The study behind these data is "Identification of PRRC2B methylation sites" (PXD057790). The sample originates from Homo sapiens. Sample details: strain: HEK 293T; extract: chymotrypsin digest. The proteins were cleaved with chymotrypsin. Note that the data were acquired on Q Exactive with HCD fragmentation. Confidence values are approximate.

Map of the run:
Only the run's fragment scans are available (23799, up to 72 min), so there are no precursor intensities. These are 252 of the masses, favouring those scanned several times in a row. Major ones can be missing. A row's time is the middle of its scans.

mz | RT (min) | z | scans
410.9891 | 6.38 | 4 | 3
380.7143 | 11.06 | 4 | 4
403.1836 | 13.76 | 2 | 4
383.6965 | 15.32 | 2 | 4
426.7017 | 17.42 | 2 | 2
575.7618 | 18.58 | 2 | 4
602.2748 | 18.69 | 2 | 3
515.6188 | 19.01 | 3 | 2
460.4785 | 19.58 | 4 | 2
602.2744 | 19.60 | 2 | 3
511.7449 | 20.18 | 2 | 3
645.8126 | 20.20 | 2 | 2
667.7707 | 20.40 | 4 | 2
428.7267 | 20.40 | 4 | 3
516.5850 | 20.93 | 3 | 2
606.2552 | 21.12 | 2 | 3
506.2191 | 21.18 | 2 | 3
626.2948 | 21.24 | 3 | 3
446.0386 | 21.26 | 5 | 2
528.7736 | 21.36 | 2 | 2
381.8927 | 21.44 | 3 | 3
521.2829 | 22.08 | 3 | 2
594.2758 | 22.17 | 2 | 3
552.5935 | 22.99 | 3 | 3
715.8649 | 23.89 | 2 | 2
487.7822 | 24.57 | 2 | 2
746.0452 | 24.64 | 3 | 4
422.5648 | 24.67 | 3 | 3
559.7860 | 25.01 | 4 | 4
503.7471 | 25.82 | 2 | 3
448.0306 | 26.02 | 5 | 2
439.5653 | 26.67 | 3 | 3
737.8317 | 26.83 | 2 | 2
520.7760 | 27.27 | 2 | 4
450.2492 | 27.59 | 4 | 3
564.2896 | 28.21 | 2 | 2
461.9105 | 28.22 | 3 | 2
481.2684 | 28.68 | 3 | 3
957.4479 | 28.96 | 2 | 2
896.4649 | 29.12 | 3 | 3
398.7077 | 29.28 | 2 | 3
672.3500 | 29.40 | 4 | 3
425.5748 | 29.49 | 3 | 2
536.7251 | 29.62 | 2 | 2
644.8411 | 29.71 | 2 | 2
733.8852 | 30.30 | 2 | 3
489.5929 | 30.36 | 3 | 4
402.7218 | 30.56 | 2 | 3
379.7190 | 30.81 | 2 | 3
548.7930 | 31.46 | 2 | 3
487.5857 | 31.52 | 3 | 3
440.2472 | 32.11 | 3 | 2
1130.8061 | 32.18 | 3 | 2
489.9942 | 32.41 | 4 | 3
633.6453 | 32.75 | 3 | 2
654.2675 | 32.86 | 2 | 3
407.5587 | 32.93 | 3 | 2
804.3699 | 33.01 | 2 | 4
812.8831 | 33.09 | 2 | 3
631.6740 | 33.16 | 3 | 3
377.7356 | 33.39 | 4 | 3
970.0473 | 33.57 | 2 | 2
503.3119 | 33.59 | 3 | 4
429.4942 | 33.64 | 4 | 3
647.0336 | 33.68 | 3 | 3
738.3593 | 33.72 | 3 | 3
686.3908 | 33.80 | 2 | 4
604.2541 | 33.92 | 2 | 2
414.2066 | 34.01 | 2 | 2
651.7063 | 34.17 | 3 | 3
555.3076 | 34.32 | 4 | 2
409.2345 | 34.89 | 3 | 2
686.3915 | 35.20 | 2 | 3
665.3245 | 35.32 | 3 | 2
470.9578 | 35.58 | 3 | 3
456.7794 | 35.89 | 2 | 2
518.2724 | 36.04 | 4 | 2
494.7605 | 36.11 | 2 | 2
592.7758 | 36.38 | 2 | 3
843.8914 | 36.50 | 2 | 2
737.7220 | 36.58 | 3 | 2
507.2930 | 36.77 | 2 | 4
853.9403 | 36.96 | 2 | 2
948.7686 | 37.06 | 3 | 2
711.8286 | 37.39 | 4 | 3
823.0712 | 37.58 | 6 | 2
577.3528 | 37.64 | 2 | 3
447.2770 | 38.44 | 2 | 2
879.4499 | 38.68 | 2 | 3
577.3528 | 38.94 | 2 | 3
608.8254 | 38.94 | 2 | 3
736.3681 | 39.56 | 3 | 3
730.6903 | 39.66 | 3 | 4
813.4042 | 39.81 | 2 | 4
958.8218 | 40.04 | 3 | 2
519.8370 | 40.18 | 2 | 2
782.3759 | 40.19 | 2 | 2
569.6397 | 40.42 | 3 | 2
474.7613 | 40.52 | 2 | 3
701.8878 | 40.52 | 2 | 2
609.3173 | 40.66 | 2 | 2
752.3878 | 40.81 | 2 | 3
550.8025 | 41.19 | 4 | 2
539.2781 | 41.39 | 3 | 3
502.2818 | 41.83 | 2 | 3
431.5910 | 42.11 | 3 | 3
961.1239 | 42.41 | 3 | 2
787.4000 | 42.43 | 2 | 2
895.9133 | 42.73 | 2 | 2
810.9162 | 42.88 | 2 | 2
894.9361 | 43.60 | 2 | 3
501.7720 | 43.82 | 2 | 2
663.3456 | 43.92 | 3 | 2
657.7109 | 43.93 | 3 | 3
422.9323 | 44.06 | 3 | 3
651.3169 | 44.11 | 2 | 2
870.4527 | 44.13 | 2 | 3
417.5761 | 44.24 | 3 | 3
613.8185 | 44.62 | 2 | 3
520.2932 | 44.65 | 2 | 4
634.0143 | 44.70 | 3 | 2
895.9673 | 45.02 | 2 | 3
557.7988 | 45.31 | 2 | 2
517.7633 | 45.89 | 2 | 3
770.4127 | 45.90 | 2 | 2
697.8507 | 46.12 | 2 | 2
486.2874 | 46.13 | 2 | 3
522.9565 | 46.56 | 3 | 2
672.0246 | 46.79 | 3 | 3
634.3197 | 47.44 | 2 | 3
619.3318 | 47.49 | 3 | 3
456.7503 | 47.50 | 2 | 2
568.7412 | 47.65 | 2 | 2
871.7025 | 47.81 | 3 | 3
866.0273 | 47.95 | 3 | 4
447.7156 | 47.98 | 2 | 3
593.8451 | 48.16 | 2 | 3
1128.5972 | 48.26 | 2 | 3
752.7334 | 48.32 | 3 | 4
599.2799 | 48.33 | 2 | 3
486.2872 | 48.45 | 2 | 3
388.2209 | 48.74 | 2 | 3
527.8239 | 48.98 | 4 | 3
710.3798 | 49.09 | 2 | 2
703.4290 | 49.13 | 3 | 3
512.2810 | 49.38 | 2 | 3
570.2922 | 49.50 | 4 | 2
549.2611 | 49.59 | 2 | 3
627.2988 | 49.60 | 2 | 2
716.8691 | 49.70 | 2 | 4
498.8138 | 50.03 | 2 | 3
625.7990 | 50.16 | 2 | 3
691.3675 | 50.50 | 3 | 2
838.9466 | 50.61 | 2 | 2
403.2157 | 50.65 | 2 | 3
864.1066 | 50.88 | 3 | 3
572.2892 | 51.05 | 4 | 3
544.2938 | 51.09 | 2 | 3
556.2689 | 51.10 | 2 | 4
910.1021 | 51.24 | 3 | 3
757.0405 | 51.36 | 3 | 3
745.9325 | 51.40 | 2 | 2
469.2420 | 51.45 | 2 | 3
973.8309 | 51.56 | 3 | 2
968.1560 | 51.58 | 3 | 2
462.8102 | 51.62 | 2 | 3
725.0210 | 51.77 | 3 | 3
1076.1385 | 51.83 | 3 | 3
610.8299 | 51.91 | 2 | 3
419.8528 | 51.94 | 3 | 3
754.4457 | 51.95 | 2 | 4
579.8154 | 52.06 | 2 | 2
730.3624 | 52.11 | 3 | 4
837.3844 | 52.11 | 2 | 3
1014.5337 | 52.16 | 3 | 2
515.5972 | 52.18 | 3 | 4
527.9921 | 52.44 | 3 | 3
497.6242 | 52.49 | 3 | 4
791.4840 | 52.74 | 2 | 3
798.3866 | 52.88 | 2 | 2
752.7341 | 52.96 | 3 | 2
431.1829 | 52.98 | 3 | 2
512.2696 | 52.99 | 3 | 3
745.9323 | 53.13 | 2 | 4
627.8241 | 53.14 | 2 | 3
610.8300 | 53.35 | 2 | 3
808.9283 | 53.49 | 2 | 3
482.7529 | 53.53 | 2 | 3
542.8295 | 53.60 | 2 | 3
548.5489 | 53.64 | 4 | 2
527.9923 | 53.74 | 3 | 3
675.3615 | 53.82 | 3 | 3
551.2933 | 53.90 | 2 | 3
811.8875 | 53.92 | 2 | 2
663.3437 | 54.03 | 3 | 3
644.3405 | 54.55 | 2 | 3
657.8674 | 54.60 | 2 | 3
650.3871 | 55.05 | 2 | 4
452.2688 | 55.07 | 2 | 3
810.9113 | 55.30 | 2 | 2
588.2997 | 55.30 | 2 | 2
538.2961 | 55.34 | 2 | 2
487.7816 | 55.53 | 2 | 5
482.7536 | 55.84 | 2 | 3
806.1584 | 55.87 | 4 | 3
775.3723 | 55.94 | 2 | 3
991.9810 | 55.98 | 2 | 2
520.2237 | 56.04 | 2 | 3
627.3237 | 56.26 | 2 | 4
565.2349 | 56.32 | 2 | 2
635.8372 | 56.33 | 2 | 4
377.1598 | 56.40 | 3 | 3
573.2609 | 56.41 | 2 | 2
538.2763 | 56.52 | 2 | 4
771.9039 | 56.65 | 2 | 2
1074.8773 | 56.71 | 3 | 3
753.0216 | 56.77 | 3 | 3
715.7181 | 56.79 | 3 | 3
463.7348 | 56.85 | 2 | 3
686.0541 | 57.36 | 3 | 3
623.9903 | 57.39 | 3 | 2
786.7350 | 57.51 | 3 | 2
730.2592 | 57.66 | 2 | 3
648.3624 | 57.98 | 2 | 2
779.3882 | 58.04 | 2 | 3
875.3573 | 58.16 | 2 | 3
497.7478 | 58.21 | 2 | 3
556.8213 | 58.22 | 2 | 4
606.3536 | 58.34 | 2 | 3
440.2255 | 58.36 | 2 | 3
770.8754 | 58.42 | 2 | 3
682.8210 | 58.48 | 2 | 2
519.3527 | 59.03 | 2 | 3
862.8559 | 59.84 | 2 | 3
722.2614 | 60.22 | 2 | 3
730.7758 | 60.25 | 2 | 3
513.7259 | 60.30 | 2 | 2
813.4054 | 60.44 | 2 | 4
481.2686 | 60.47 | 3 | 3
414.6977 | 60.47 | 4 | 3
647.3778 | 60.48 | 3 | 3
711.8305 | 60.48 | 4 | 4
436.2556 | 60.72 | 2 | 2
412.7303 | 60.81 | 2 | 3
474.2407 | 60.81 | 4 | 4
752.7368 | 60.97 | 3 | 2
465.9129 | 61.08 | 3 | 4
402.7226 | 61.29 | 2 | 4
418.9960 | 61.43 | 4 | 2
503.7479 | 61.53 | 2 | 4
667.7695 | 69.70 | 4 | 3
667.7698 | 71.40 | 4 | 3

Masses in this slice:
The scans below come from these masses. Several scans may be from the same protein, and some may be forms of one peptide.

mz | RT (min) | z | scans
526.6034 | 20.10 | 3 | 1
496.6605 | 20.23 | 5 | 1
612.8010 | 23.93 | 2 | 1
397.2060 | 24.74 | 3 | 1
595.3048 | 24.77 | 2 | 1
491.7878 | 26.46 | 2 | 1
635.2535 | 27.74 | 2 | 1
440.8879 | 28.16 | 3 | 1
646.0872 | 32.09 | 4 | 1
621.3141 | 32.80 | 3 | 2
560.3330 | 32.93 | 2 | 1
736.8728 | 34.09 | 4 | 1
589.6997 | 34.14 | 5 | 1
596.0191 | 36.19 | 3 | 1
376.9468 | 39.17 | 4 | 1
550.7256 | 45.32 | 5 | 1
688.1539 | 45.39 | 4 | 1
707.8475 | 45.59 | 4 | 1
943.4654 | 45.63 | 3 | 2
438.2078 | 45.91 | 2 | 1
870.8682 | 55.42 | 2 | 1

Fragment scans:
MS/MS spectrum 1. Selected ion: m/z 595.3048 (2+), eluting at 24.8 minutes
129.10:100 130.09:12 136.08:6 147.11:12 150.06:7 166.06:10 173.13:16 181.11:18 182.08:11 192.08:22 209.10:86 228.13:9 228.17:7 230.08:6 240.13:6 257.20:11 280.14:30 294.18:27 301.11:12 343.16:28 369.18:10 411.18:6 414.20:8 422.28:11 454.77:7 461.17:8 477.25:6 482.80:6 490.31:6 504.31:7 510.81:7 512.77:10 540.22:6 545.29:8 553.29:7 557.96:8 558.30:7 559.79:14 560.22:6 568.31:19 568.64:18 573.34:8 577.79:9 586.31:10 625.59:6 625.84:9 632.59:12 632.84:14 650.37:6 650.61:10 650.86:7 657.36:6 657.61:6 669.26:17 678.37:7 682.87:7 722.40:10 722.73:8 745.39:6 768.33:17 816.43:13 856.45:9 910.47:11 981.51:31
Labelled peaks:
- y(2), 294.18
- y(3), 422.28
- y(7), 910.47
- y(8), 981.51
- y(9) 2+, 559.79
- b(2), 209.10
- b(3), 280.14
- b(4), 411.18
- b(5), 540.22
- b(6), 669.26
- b(7), 768.33
- b(9) 2+, 512.77
- a(2), 181.11
Top candidate: AHAMEEVKKF (confidence 99%)
Protein: KH domain-containing, RNA-binding, signal transduction-associated protein 1 (KHDRBS1, Q07666)

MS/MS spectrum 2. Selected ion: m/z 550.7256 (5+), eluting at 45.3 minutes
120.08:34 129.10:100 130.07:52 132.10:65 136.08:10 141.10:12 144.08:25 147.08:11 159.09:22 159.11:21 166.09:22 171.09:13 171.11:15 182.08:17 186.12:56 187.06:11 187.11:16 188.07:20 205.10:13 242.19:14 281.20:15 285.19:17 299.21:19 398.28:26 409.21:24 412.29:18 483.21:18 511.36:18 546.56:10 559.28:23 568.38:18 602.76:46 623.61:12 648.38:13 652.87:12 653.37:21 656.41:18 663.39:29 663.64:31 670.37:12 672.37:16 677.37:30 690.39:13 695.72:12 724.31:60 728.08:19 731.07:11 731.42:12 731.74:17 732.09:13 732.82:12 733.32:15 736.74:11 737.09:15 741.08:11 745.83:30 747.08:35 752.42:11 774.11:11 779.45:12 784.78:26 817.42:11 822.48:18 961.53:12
Labelled peaks:
- y(1), 132.10
- y(19) 3+, 695.72
- y(20) 3+, 728.08
- y(21) 3+, 747.08
- y(22) 3+, 784.78
- y(23) 3+, 822.48
- b(3), 285.19
- b(4), 398.28
- b(5), 511.36
- b(6), 568.38
- b(21) 3+, 731.07
- a(2), 129.10
- int GKI, 299.21
- int GKIL, 412.29
Top candidate: VGKILGPQGNTIKRLQEETGAKISVL (confidence 90%)
Protein: KH domain-containing, RNA-binding, signal transduction-associated protein 1 (KHDRBS1, Q07666)

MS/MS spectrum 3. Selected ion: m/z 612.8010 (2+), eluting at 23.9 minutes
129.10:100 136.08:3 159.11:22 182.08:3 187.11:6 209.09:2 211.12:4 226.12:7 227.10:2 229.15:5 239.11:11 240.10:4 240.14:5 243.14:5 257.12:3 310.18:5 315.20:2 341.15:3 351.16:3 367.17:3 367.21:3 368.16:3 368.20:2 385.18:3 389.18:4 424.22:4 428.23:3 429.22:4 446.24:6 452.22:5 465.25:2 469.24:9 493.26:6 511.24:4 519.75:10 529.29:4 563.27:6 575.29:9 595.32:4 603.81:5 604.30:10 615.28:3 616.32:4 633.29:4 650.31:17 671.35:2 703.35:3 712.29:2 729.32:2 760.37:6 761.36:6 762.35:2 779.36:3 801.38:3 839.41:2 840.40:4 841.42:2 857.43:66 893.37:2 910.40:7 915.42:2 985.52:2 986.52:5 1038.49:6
Labelled peaks:
- y(1), 182.08
- y(2), 310.18
- y(3), 424.22
- y(5), 650.31
- y(6), 779.36
- y(7), 910.40
- y(8), 1038.49
- y(8) 2+, 519.75
- b(2), 187.11
- b(3), 315.20
- b(4), 446.24
- b(5), 575.29
- b(7), 801.38
- b(8), 915.42
- y(5)-NH3, 633.29
- y(7)-NH3, 893.37
- y(8)-NH3 2+, 511.24
- b(4)-H2O, 428.23
- b(4)-NH3, 429.22
- a(2), 159.11
- int PEN, 341.15
- int KME, 389.18
- int PENK, 469.24
- imm Y, 136.08
Top candidate: SVKMEPENKY (confidence 99%)
Protein: KH domain-containing, RNA-binding, signal transduction-associated protein 1 (KHDRBS1, Q07666)

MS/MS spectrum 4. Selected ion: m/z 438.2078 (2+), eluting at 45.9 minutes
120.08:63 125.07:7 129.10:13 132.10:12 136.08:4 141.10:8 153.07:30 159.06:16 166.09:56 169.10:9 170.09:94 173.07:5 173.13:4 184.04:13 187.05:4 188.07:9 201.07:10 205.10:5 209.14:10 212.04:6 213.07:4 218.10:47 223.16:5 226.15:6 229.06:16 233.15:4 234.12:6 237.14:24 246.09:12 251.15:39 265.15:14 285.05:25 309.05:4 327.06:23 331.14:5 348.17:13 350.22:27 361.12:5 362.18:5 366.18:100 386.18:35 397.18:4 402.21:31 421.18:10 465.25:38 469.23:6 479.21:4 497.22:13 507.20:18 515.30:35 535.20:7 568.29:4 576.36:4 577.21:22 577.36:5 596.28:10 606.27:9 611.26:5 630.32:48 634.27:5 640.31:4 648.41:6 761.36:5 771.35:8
Labelled peaks:
- y(1), 166.09
- y(2), 265.15
- y(3), 402.21
- y(4), 515.30
- y(5), 630.32
- y(6), 761.36
- b(2), 246.09
- b(3), 361.12
- b(5), 611.26
- b(2)-NH3, 229.06
- a(2), 218.10
- int LHV, 350.22
- int DLH, 366.18
- int DLHV, 465.25
- int MDLH, 497.22
- imm F, 120.08
Top candidate: NMDLHVF (confidence 99%)
Protein: KH domain-containing, RNA-binding, signal transduction-associated protein 1 (KHDRBS1, Q07666)

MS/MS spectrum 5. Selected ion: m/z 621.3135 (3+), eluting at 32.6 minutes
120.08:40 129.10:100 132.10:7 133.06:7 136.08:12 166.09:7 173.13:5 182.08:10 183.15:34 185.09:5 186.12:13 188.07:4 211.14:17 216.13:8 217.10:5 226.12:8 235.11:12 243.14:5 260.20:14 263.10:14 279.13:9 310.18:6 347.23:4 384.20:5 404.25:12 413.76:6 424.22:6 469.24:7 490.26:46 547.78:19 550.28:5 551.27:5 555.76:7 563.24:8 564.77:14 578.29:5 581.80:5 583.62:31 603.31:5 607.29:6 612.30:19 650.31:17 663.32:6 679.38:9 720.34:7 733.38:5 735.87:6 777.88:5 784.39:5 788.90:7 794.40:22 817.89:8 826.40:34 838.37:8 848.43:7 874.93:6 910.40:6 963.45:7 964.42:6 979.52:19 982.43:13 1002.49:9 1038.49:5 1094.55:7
Against scan 3, this peptide measures about 637.33 Da heavier. Shared peaks include that scan's y(1), y(2), y(3), y(5), y(7) and y(8).
Labelled peaks:
- y(1), 182.08
- y(2), 310.18
- y(3), 424.22
- y(5), 650.31
- y(7), 910.40
- y(8), 1038.49
- y(14) 2+, 777.88
- y(15) 2+, 826.40
- y(15) 3+, 551.27
- y(16) 2+, 874.93
- y(16) 3+, 583.62
- b(2), 211.14
- y(15)-NH3 2+, 817.89
- a(2), 183.15
- int PENK, 469.24
- imm Y, 136.08
Top candidate: LPPSATASVKMEPENKY (confidence 90%)
Protein: KH domain-containing, RNA-binding, signal transduction-associated protein 1 (KHDRBS1, Q07666)

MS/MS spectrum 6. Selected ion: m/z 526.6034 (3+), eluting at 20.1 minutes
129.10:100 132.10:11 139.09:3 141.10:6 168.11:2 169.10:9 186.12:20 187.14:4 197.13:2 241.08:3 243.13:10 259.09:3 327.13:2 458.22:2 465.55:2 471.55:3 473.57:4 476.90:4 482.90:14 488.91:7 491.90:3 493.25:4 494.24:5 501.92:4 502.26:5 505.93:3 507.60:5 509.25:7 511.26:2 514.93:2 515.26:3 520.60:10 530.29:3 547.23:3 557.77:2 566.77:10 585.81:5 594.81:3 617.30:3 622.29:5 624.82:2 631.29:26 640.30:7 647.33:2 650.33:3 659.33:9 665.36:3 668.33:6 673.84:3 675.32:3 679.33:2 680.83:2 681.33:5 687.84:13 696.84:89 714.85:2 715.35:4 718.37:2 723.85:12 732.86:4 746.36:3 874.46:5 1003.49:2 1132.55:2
Labelled peaks:
- y(1), 132.10
- y(5), 647.33
- y(6), 718.37
- y(10) 2+, 624.82
- y(11) 2+, 668.33
- y(12) 2+, 696.84
- y(13) 3+, 507.60
- b(2), 186.12
- b(10) 2+, 530.29
- b(11) 2+, 594.81
- b(12) 2+, 659.33
- b(13) 2+, 723.85
- y(2)-H2O, 243.13
- y(12)-H2O 2+, 687.84
- b(2)-H2O, 168.11
- b(2)-NH3, 169.10
- b(11)-H2O 2+, 585.81
- b(12)-H2O 2+, 650.33
- b(13)-H2O 2+, 714.85
- parent-H2O 3+, 520.60
- int EE-H2O, 241.08
- int EE, 259.09
- int AKEE, 458.22
Top candidate: GKGSMRDKAKEEEL (confidence 99%)
Protein: KH domain-containing, RNA-binding, signal transduction-associated protein 1 (KHDRBS1, Q07666) (or a close relative)

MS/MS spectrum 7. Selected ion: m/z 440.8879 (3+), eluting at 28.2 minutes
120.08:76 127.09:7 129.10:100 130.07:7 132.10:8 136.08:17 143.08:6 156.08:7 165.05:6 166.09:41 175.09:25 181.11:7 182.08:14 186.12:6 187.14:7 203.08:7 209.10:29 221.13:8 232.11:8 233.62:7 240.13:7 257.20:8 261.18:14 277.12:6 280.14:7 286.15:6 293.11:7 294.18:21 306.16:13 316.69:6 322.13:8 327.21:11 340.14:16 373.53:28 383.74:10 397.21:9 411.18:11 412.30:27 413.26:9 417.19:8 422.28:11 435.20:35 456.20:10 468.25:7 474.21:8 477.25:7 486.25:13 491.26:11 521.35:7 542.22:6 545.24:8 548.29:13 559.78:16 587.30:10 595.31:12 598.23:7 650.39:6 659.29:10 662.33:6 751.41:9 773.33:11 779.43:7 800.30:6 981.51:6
Against scan 1, this peptide measures about 131.05 Da heavier. Shared peaks include scan 1's y(2), y(3), y(8) and y(9) 2+. Shifted by that mass: scan 1's b(2) to 340.14 (b(3) here), b(3) to 411.18 (b(4) here), b(4) to 542.22 (b(5) here), b(6) to 800.30 (b(7) here).
Labelled peaks:
- y(1), 166.09
- y(2), 294.18
- y(3), 422.28
- y(4), 521.35
- y(4) 2+, 261.18
- y(5), 650.39
- y(6), 779.43
- y(8), 981.51
- y(8) 2+, 491.26
- y(9) 2+, 559.78
- y(9) 3+, 373.53
- y(10) 2+, 595.31
- y(10) 3+, 397.21
- b(2), 203.08
- b(3), 340.14
- b(4), 411.18
- b(5), 542.22
- b(7), 800.30
- y(5)-H2O 2+, 316.69
- b(3)-H2O, 322.13
- a(2), 175.09
- int AHA, 280.14
- int EEVK, 486.25
- imm F, 120.08
Top candidate: MAHAMEEVKKF (confidence 99%)
Protein: KH domain-containing, RNA-binding, signal transduction-associated protein 1 (KHDRBS1, Q07666)

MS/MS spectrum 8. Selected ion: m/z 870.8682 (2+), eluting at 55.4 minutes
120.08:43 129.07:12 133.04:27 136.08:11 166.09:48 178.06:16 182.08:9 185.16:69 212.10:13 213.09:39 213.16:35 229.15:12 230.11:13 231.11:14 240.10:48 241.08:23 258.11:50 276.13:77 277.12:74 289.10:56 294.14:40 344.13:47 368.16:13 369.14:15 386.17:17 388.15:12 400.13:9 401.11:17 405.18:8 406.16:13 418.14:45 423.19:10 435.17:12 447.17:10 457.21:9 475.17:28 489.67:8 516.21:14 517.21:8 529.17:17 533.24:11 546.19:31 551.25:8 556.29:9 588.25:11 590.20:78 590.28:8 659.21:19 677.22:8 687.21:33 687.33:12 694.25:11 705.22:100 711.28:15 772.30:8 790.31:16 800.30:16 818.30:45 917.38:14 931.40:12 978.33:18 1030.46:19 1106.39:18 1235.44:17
Labelled peaks:
- y(1), 166.09
- y(2), 294.14
- y(3), 423.19
- y(4), 551.25
- y(5), 711.28
- b(2), 213.16
- b(5), 556.29
- b(6), 687.33
- b(8), 917.38
- b(9), 1030.46
- y(2)-H2O, 276.13
- y(2)-NH3, 277.12
- y(3)-H2O, 405.18
- y(3)-NH3, 406.16
- y(4)-H2O, 533.24
- y(5)-NH3, 694.25
- a(2), 185.16
- int PDM, 344.13
- int QEQ-H2O, 368.16
- int QEQ, 386.17
- int C[Carbamidomethyl]QE-H2O, 400.13
- int C[Carbamidomethyl]QE, 418.14
- int PDMM, 475.17
- int DIC[Carbamidomethyl]Q, 517.21
- int C[Carbamidomethyl]QEQ, 546.19
- int PDMMD, 590.20
- int PDMMDD, 705.22
- imm F, 120.08
- imm C(cam), 133.04
Top candidate: LVPDMMDDIC[Carbamidomethyl]QEQF (confidence 99%)
Protein: KH domain-containing, RNA-binding, signal transduction-associated protein 1 (KHDRBS1, Q07666)

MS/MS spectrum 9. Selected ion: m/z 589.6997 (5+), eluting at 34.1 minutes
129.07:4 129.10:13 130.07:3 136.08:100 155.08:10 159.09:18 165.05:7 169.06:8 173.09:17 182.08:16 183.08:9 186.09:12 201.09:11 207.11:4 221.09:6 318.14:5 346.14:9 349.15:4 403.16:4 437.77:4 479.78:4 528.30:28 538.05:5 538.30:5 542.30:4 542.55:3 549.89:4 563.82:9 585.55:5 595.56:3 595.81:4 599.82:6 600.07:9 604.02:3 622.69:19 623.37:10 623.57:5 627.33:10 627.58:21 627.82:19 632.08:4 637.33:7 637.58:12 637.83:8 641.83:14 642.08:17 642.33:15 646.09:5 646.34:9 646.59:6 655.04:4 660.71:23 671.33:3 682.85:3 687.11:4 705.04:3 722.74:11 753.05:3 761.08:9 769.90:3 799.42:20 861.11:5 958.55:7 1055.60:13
Labelled peaks:
- y(1), 182.08
- y(9), 958.55
- y(9) 2+, 479.78
- y(10), 1055.60
- y(10) 2+, 528.30
- y(11) 2+, 563.82
- y(18) 3+, 622.69
- y(19) 3+, 660.71
- y(20) 3+, 722.74
- y(21) 3+, 761.08
- y(22) 3+, 799.42
- y(24) 3+, 861.11
- b(2), 201.09
- b(2)-H2O, 183.08
- b(3)-H2O, 346.14
- b(4)-H2O, 403.16
- a(2), 173.09
- int GA, 129.07
- int GQ, 186.09
- int YG, 221.09
- int YGQ, 349.15
- imm Y, 136.08
- imm W, 159.09
Top candidate: EAYGQDDWNGTRPSLKAPPARPVKGAY (confidence 90%)
Protein: KH domain-containing, RNA-binding, signal transduction-associated protein 1 (KHDRBS1, Q07666)

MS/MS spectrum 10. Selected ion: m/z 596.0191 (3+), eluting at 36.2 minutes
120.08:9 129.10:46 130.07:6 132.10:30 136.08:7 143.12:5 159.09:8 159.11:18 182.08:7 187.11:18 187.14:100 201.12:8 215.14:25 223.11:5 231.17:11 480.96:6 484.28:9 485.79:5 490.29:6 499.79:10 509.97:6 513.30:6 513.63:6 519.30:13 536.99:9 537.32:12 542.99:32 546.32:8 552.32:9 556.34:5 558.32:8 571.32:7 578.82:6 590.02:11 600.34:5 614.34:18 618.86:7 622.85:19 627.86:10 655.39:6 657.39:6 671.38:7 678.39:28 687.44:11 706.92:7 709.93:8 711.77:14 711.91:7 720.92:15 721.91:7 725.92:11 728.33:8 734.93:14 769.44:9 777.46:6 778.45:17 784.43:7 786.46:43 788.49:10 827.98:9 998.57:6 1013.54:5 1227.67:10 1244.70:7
Labelled peaks:
- y(1), 132.10
- y(2), 231.17
- y(7), 687.44
- y(8), 788.49
- y(14) 2+, 786.46
- b(2), 215.14
- b(8), 998.57
- b(8) 2+, 499.79
- b(10) 2+, 578.82
- b(11), 1227.67
- b(11) 2+, 614.34
- b(12) 2+, 678.39
- b(13) 2+, 734.93
- b(14) 2+, 778.45
- b(15) 2+, 827.98
- y(14)-H2O 2+, 777.46
- b(13)-H2O 2+, 725.92
- b(14)-H2O 2+, 769.44
- a(2), 187.14
- parent-H2O 3+, 590.02
- int SV-CO, 159.11
- int SV, 187.11
- int IS, 201.12
Top candidate: TIKRLQEETGAKISVL (confidence 99%)
Protein: KH domain-containing, RNA-binding, signal transduction-associated protein 1 (KHDRBS1, Q07666)

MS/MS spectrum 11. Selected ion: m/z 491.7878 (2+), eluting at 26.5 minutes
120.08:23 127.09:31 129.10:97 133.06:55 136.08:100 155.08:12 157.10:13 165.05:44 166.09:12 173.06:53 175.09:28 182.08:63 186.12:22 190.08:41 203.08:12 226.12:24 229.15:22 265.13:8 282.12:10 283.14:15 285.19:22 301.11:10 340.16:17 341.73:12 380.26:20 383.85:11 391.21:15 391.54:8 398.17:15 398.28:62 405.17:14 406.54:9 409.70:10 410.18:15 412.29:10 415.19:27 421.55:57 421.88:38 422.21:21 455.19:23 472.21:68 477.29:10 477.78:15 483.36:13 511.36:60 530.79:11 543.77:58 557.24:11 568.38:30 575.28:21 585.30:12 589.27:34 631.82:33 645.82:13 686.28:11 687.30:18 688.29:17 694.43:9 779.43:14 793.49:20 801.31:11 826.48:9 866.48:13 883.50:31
Compared with scan 2, this peptide measures about 1767.03 Da lighter. Shared peaks include scan 2's b(3), b(4), b(5) and b(6).
Labelled peaks:
- y(1), 133.06
- y(2), 190.08
- y(4), 415.19
- y(5), 472.21
- y(6), 585.30
- y(8), 826.48
- y(9), 883.50
- b(2), 157.10
- b(3), 285.19
- b(4), 398.28
- b(5), 511.36
- b(6), 568.38
- b(8), 793.49
- y(2)-NH3, 173.06
- y(3)-NH3, 301.11
- y(4)-NH3, 398.17
- y(5)-NH3, 455.19
- y(9)-NH3, 866.48
- b(4)-H2O, 380.26
- a(2), 129.10
- a(5), 483.36
- int GP-CO, 127.09
- int GP, 155.08
- int GK, 186.12
- int PQ, 226.12
- int GPQ, 283.14
- int GPQG, 340.16
- int GKIL, 412.29
Top candidate: VGKILGPQGN (confidence 99%)
Protein: KH domain-containing, RNA-binding, signal transduction-associated protein 1 (KHDRBS1, Q07666)

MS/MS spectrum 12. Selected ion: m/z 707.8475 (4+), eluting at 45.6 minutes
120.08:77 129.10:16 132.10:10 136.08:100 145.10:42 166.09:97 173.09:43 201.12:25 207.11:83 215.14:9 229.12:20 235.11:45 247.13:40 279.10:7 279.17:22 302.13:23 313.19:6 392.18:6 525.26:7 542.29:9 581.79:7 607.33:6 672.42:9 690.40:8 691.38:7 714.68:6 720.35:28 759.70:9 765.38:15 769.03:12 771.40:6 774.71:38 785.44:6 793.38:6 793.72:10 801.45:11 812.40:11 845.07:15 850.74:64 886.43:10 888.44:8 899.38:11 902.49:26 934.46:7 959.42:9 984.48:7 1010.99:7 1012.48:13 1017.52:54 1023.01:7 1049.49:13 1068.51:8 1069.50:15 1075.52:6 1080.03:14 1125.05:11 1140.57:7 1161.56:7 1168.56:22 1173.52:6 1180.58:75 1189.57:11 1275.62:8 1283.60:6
Labelled peaks:
- y(1), 166.09
- y(2), 279.17
- b(2), 173.09
- b(3), 302.13
- b(7), 785.44
- b(11) 2+, 607.33
- b(18) 2+, 1023.01
- b(19) 2+, 1080.03
- b(19) 3+, 720.35
- b(20) 2+, 1161.56
- b(20) 3+, 774.71
- b(21) 3+, 812.40
- b(22) 2+, 1275.62
- b(22) 3+, 850.74
- b(23) 3+, 888.44
- a(2), 145.10
- int LD-CO, 201.12
- int LD, 229.12
- int YLD, 392.18
- imm F, 120.08
- imm Y, 136.08
Top candidate: TAEIEKIQKGDSKKDDEENYLDLF (confidence 90%)
Protein: KH domain-containing, RNA-binding, signal transduction-associated protein 1 (KHDRBS1, Q07666)

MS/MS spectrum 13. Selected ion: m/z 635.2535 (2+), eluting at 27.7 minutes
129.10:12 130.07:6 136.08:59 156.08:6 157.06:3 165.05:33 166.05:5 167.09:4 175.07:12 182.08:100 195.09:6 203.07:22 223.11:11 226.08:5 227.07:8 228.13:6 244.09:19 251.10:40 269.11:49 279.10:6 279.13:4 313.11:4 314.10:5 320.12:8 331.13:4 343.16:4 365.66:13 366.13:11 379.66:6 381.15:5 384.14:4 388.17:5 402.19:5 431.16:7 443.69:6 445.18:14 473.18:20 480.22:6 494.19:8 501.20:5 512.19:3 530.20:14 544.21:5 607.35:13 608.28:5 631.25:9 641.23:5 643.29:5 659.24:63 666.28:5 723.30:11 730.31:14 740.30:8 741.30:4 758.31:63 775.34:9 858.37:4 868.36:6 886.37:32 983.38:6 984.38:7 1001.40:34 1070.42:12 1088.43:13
Labelled peaks:
- y(1), 182.08
- y(2), 269.11
- y(3), 384.14
- y(4), 512.19
- y(6), 740.30
- b(2), 279.10
- b(4), 473.18
- b(5), 530.20
- b(6), 659.24
- b(7), 758.31
- b(7) 2+, 379.66
- b(8), 886.37
- b(8) 2+, 443.69
- b(9), 1001.40
- b(9) 2+, 501.20
- b(10), 1088.43
- y(3)-H2O, 366.13
- y(4)-H2O, 494.19
- b(6)-H2O, 641.23
- b(8)-H2O, 868.36
- b(9)-H2O, 983.38
- b(9)-NH3, 984.38
- b(10)-H2O, 1070.42
- a(2), 251.10
- a(4), 445.18
- a(6), 631.25
- a(7), 730.31
- a(8), 858.37
- int GH-CO, 167.09
- int DS-CO, 175.07
- int GH, 195.09
- int DS, 203.07
- int VQ, 228.13
- int QD, 244.09
- int QDS-H2O, 313.11
- int QDS, 331.13
- int VQD, 343.16
- int GHGE, 381.15
- imm Y, 136.08
Top candidate: DYGHGEVQDSY (confidence 99%)
Protein: KH domain-containing, RNA-binding, signal transduction-associated protein 1 (KHDRBS1, Q07666)

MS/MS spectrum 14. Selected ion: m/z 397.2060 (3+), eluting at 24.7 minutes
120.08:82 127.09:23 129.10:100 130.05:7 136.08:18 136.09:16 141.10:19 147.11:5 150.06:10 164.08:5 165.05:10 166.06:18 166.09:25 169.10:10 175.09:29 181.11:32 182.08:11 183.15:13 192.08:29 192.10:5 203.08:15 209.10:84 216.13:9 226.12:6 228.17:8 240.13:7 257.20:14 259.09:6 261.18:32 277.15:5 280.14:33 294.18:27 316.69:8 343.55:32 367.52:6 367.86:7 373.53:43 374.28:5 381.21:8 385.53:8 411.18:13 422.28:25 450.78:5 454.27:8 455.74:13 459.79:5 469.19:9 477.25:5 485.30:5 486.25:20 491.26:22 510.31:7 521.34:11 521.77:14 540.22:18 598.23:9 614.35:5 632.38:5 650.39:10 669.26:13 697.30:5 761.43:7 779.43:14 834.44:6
The same neutral mass as scan 1, in a different charge state and at about the same time. Shared peaks include that scan's b(2), b(3), b(4), b(5), b(6), y(2) and y(3).
Labelled peaks:
- y(1), 166.09
- y(2), 294.18
- y(3), 422.28
- y(4), 521.34
- y(4) 2+, 261.18
- y(5), 650.39
- y(6), 779.43
- y(7) 2+, 455.74
- y(8) 2+, 491.26
- y(9) 3+, 373.53
- b(2), 209.10
- b(3), 280.14
- b(4), 411.18
- b(5), 540.22
- b(6), 669.26
- y(2)-NH3, 277.15
- y(5)-H2O, 632.38
- y(5)-H2O 2+, 316.69
- y(6)-H2O, 761.43
- y(6)-H2O 2+, 381.21
- a(2), 181.11
- int AM-CO, 175.09
- int AM, 203.08
- int VK, 228.17
- int KK, 257.20
- int EE, 259.09
- int HAME, 469.19
- imm F, 120.08
Top candidate: AHAMEEVKKF (confidence 99%)
Protein: KH domain-containing, RNA-binding, signal transduction-associated protein 1 (KHDRBS1, Q07666)

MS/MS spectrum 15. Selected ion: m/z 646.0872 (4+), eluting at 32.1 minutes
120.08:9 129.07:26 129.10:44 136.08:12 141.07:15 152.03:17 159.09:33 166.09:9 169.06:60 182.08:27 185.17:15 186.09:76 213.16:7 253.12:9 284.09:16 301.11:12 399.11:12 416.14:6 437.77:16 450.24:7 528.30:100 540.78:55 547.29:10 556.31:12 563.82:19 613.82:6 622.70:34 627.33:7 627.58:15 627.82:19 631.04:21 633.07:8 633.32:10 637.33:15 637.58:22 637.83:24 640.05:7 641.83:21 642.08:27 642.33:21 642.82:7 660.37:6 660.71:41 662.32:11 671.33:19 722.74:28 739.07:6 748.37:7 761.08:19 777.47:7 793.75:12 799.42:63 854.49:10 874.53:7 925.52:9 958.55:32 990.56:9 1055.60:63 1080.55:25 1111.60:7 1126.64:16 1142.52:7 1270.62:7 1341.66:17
Against scan 9, the neutral mass is about 363.14 Da lighter. Recurring here: that scan's y(10), y(10) 2+, y(11) 2+, y(18) 3+, y(19) 3+, y(20) 3+, y(21) 3+ and y(22) 3+.
Labelled peaks:
- y(1), 182.08
- y(2), 253.12
- y(9), 958.55
- y(10), 1055.60
- y(10) 2+, 528.30
- y(11), 1126.64
- y(11) 2+, 563.82
- y(18) 3+, 622.70
- y(19) 2+, 990.56
- y(19) 3+, 660.71
- y(20) 3+, 722.74
- y(21) 3+, 761.08
- y(22) 3+, 799.42
- b(2), 186.09
- b(3), 301.11
- b(4), 416.14
- b(2)-NH3, 169.06
- b(3)-NH3, 284.09
- b(4)-NH3, 399.11
- parent-NH3 4+, 641.83
- int GA, 129.07
- imm Y, 136.08
- imm W, 159.09
- parent-NH3 4+ M+1, 642.08
- parent-NH3 4+ M+2, 642.33
Top candidate: GQDDWNGTRPSLKAPPARPVKGAY (confidence 90%)
Protein: KH domain-containing, RNA-binding, signal transduction-associated protein 1 (KHDRBS1, Q07666)

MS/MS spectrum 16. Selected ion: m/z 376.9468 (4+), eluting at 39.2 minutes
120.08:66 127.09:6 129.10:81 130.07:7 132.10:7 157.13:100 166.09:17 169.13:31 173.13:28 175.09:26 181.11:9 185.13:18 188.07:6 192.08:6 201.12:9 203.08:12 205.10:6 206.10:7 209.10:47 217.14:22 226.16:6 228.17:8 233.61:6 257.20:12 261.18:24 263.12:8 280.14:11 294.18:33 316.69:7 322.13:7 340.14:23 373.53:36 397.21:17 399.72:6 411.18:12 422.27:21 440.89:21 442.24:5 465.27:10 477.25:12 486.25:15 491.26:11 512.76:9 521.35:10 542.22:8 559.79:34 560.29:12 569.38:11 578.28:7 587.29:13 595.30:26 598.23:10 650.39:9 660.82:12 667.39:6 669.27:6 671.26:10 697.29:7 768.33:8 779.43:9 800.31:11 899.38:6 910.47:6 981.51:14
Against scan 7, the neutral mass is about 184.12 Da heavier. Recurring here: that scan's y(4) 2+, y(5), y(6), y(8), y(8) 2+, y(9) 2+, y(9) 3+ and y(10) 3+. Shifted by that mass: that scan's b(4) to 595.30 (b(6) here).
Labelled peaks:
- y(1), 166.09
- y(2), 294.18
- y(3), 422.27
- y(4), 521.35
- y(4) 2+, 261.18
- y(5), 650.39
- y(6), 779.43
- y(7), 910.47
- y(8), 981.51
- y(8) 2+, 491.26
- y(9) 2+, 559.79
- y(9) 3+, 373.53
- y(10) 3+, 397.21
- y(11) 2+, 660.82
- y(11) 3+, 440.89
- b(2), 185.13
- b(6), 595.30
- y(5)-H2O 2+, 316.69
- a(2), 157.13
- int MA-CO, 175.09
- int AH-CO, 181.11
- int MA, 203.08
- int AH, 209.10
- int VK, 228.17
- int KK, 257.20
- int AHA, 280.14
- int MAH, 340.14
- int MAHA, 411.18
- imm F, 120.08
Top candidate: ALMAHAMEEVKKF (confidence 99%)
Protein: KH domain-containing, RNA-binding, signal transduction-associated protein 1 (KHDRBS1, Q07666)

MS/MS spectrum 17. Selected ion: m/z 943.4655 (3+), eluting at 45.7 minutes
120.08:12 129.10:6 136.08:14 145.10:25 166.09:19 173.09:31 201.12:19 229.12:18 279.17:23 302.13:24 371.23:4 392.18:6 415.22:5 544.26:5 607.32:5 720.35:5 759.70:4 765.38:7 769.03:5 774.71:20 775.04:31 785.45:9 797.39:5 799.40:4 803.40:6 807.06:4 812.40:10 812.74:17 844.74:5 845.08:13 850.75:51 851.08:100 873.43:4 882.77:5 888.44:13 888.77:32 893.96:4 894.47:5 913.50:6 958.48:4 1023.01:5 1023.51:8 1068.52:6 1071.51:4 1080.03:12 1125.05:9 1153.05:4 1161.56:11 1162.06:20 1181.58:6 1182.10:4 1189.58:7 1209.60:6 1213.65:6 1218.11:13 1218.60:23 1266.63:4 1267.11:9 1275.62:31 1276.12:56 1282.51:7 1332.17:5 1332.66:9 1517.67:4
The same neutral mass as scan 12, at another charge and at about the same time. Recurring here: scan 12's b(7), b(11) 2+, b(18) 2+, b(19) 2+, b(20) 2+, b(22) 2+, y(1) and y(2).
Labelled peaks:
- y(1), 166.09
- y(2), 279.17
- b(2), 173.09
- b(3), 302.13
- b(4), 415.22
- b(5), 544.26
- b(7), 785.45
- b(8), 913.50
- b(11), 1213.65
- b(11) 2+, 607.32
- b(16) 2+, 893.96
- b(17) 2+, 958.48
- b(18) 2+, 1023.01
- b(19) 2+, 1080.03
- b(20) 2+, 1161.56
- b(21) 2+, 1218.11
- b(22) 2+, 1275.62
- b(23) 2+, 1332.17
- b(19)-NH3 2+, 1071.51
- b(20)-NH3 2+, 1153.05
- b(21)-NH3 2+, 1209.60
- b(22)-NH3 2+, 1267.11
- a(2), 145.10
- int IEK, 371.23
- int YLD, 392.18
- imm F, 120.08
- imm Y, 136.08
- b(16) 2+ M+1, 894.47
- b(18) 2+ M+1, 1023.51
- b(20) 2+ M+1, 1162.06
- b(21) 2+ M+1, 1218.60
- b(22) 2+ M+1, 1276.12
- b(23) 2+ M+1, 1332.66
Top candidate: TAEIEKIQKGDSKKDDEENYLDLF (confidence 99%)
Protein: KH domain-containing, RNA-binding, signal transduction-associated protein 1 (KHDRBS1, Q07666)

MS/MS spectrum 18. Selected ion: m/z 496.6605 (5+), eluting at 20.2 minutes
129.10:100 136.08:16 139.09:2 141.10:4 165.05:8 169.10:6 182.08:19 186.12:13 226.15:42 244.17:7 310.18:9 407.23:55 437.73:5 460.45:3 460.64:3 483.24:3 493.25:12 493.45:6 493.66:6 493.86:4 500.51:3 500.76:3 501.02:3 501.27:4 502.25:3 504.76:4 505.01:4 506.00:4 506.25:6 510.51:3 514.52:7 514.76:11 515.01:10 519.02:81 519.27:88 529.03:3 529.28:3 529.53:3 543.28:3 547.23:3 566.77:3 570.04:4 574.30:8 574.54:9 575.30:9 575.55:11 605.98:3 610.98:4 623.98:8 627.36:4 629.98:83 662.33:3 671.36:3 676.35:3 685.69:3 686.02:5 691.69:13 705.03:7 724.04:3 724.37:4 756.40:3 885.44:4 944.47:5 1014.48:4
Labelled peaks:
- y(1), 182.08
- y(2), 310.18
- y(3), 407.23
- b(2), 186.12
- b(19) 3+, 691.69
- b(20) 3+, 724.04
- b(2)-NH3, 169.10
- parent-NH3 5+, 493.25
- imm Y, 136.08
- parent-NH3 5+ M+1, 493.45
- b(20) 3+ M+1, 724.37
Top candidate: GKGSMRDKAKEEELRKGGDPKY (confidence 60%)
Protein: KH domain-containing, RNA-binding, signal transduction-associated protein 1 (KHDRBS1, Q07666), if the peptide is right

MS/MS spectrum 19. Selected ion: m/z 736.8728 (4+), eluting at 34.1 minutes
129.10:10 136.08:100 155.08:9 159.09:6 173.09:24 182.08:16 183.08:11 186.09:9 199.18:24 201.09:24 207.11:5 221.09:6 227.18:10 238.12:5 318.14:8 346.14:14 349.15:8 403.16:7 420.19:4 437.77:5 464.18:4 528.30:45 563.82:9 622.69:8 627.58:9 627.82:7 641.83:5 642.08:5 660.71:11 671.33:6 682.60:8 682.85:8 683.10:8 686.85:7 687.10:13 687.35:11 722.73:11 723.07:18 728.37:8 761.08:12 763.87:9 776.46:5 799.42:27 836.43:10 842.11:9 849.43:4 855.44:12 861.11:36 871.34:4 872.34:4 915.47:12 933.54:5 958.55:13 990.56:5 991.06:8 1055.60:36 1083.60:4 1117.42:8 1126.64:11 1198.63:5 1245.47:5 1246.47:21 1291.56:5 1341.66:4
The same neutral mass as scan 9, at another charge and at about the same time. Shared peaks include scan 9's y(10) 2+, y(11) 2+, y(18) 3+, y(19) 3+, y(20) 3+, y(21) 3+, y(22) 3+ and y(24) 3+.
Labelled peaks:
- y(1), 182.08
- y(9), 958.55
- y(10), 1055.60
- y(10) 2+, 528.30
- y(11), 1126.64
- y(11) 2+, 563.82
- y(15) 2+, 776.46
- y(18) 2+, 933.54
- y(18) 3+, 622.69
- y(19) 2+, 990.56
- y(19) 3+, 660.71
- y(20) 2+, 1083.60
- y(20) 3+, 722.73
- y(21) 3+, 761.08
- y(22) 2+, 1198.63
- y(22) 3+, 799.42
- y(23) 3+, 842.11
- y(24) 3+, 861.11
- y(25) 3+, 915.47
- y(25) 4+, 686.85
- b(2), 201.09
- b(2)-H2O, 183.08
- b(3)-H2O, 346.14
- b(4)-H2O, 403.16
- a(2), 173.09
- int GQ, 186.09
- int YG, 221.09
- int YGQ, 349.15
- int AYGQ, 420.19
- int YGQD, 464.18
- imm Y, 136.08
- imm W, 159.09
- y(25) 4+ M+1, 687.10
- y(25) 4+ M+2, 687.35
- y(20) 3+ M+1, 723.07
- y(19) 2+ M+1, 991.06
Top candidate: EAYGQDDWNGTRPSLKAPPARPVKGAY (confidence 99%)
Protein: KH domain-containing, RNA-binding, signal transduction-associated protein 1 (KHDRBS1, Q07666)

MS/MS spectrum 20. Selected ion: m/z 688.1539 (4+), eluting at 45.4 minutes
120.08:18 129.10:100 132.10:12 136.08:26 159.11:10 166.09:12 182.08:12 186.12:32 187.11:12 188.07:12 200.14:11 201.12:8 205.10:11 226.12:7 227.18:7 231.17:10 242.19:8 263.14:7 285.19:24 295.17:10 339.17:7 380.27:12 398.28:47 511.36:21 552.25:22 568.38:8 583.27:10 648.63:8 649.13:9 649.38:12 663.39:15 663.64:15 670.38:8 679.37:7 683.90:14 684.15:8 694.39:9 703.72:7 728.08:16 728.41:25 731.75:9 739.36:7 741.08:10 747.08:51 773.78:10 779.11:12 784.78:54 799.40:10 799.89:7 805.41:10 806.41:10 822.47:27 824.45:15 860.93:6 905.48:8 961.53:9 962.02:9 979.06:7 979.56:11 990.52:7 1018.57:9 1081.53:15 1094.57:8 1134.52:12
Same neutral mass as scan 2, in a different charge state and at about the same time. Shared peaks include scan 2's b(4), b(5), b(6), y(1), y(20) 3+, y(21) 3+, y(22) 3+ and y(23) 3+.
Labelled peaks:
- y(1), 132.10
- y(2), 231.17
- y(18) 2+, 979.06
- y(20) 3+, 728.08
- y(21) 3+, 747.08
- y(22) 3+, 784.78
- y(23) 3+, 822.47
- y(24) 4+, 649.13
- y(25) 4+, 663.39
- b(3), 285.19
- b(4), 398.28
- b(5), 511.36
- b(6), 568.38
- b(22) 3+, 773.78
- b(4)-H2O, 380.27
- a(2), 129.10
- parent-NH3 4+, 683.90
- int SV-CO, 159.11
- int GK, 186.12
- int SV, 187.11
- int AK, 200.14
- int IS, 201.12
- int PQ, 226.12
- int IL, 227.18
- int KI, 242.19
- y(24) 4+ M+1, 649.38
- y(25) 4+ M+1, 663.64
- parent-NH3 4+ M+1, 684.15
- y(20) 3+ M+1, 728.41
- y(18) 2+ M+1, 979.56
Top candidate: VGKILGPQGNTIKRLQEETGAKISVL (confidence 90%)
Protein: KH domain-containing, RNA-binding, signal transduction-associated protein 1 (KHDRBS1, Q07666)

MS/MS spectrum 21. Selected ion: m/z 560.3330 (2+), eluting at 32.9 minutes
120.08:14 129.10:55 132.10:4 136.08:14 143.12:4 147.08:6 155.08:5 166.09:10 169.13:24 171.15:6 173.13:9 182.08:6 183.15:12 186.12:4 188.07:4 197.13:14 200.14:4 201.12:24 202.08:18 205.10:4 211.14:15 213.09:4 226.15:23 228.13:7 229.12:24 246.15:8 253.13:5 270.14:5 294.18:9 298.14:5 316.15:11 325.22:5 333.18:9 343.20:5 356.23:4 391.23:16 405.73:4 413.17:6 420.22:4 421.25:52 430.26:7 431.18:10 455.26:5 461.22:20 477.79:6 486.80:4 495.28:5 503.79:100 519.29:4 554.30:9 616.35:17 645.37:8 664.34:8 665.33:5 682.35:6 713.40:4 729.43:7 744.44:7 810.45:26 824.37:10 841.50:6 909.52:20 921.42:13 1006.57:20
Labelled peaks:
- y(1), 166.09
- y(2), 294.18
- y(3), 391.23
- y(4), 554.30
- y(5), 682.35
- y(6), 810.45
- y(6) 2+, 405.73
- y(7), 909.52
- y(7) 2+, 455.26
- y(8), 1006.57
- y(8) 2+, 503.79
- b(2), 211.14
- b(6), 729.43
- b(8) 2+, 477.79
- y(5)-NH3, 665.33
- a(2), 183.15
- int PVK, 325.22
- int VKQ, 356.23
- int KQY, 420.22
- int VKQY, 519.29
- int PVKQY, 616.35
- int PVKQYP, 713.40
- imm F, 120.08
- imm Y, 136.08
Top candidate: IPVKQYPKF (confidence 99%)
Protein: KH domain-containing, RNA-binding, signal transduction-associated protein 1 (KHDRBS1, Q07666) (or a close relative)

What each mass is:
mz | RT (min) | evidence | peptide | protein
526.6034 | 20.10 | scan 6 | GKGSMRDKAKEEEL | KHDRBS1 (or a close relative)
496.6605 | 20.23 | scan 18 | GKGSMRDKAKEEELRKGGDPKY (uncertain) | KHDRBS1, if the peptide is right
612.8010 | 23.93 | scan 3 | SVKMEPENKY | KHDRBS1
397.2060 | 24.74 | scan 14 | AHAMEEVKKF | KHDRBS1
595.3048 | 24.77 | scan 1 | AHAMEEVKKF | KHDRBS1
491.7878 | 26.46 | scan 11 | VGKILGPQGN | KHDRBS1
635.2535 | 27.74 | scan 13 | DYGHGEVQDSY | KHDRBS1
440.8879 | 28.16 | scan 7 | MAHAMEEVKKF | KHDRBS1
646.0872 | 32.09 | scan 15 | GQDDWNGTRPSLKAPPARPVKGAY | KHDRBS1
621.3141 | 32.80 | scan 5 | LPPSATASVKMEPENKY | KHDRBS1
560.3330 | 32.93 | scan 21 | IPVKQYPKF | KHDRBS1 (or a close relative)
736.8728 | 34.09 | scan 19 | EAYGQDDWNGTRPSLKAPPARPVKGAY | KHDRBS1
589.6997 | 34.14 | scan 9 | EAYGQDDWNGTRPSLKAPPARPVKGAY | KHDRBS1
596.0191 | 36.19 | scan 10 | TIKRLQEETGAKISVL | KHDRBS1
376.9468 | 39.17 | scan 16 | ALMAHAMEEVKKF | KHDRBS1
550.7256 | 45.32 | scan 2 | VGKILGPQGNTIKRLQEETGAKISVL | KHDRBS1
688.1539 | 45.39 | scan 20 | VGKILGPQGNTIKRLQEETGAKISVL | KHDRBS1
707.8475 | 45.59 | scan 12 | TAEIEKIQKGDSKKDDEENYLDLF | KHDRBS1
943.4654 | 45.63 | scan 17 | TAEIEKIQKGDSKKDDEENYLDLF | KHDRBS1
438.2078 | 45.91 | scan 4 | NMDLHVF | KHDRBS1
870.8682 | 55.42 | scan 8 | LVPDMMDDIC[Carbamidomethyl]QEQF | KHDRBS1

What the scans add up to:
- Scans 1, 2, 3, 4, 5, 6, 7, 8, 9, 10, 11, 12, 13, 14, 15, 16, 17, 19, 20 and 21: 16 peptides of KH domain-containing, RNA-binding, signal transduction-associated protein 1 (KHDRBS1, Q07666). These scans cover residues 87-103, 126-149, 162-170, 173-212, 224-230, 242-268 and 398-435 of its 443 residues. 2 of the peptides could also come from a close relative. Scan 18 may belong here too.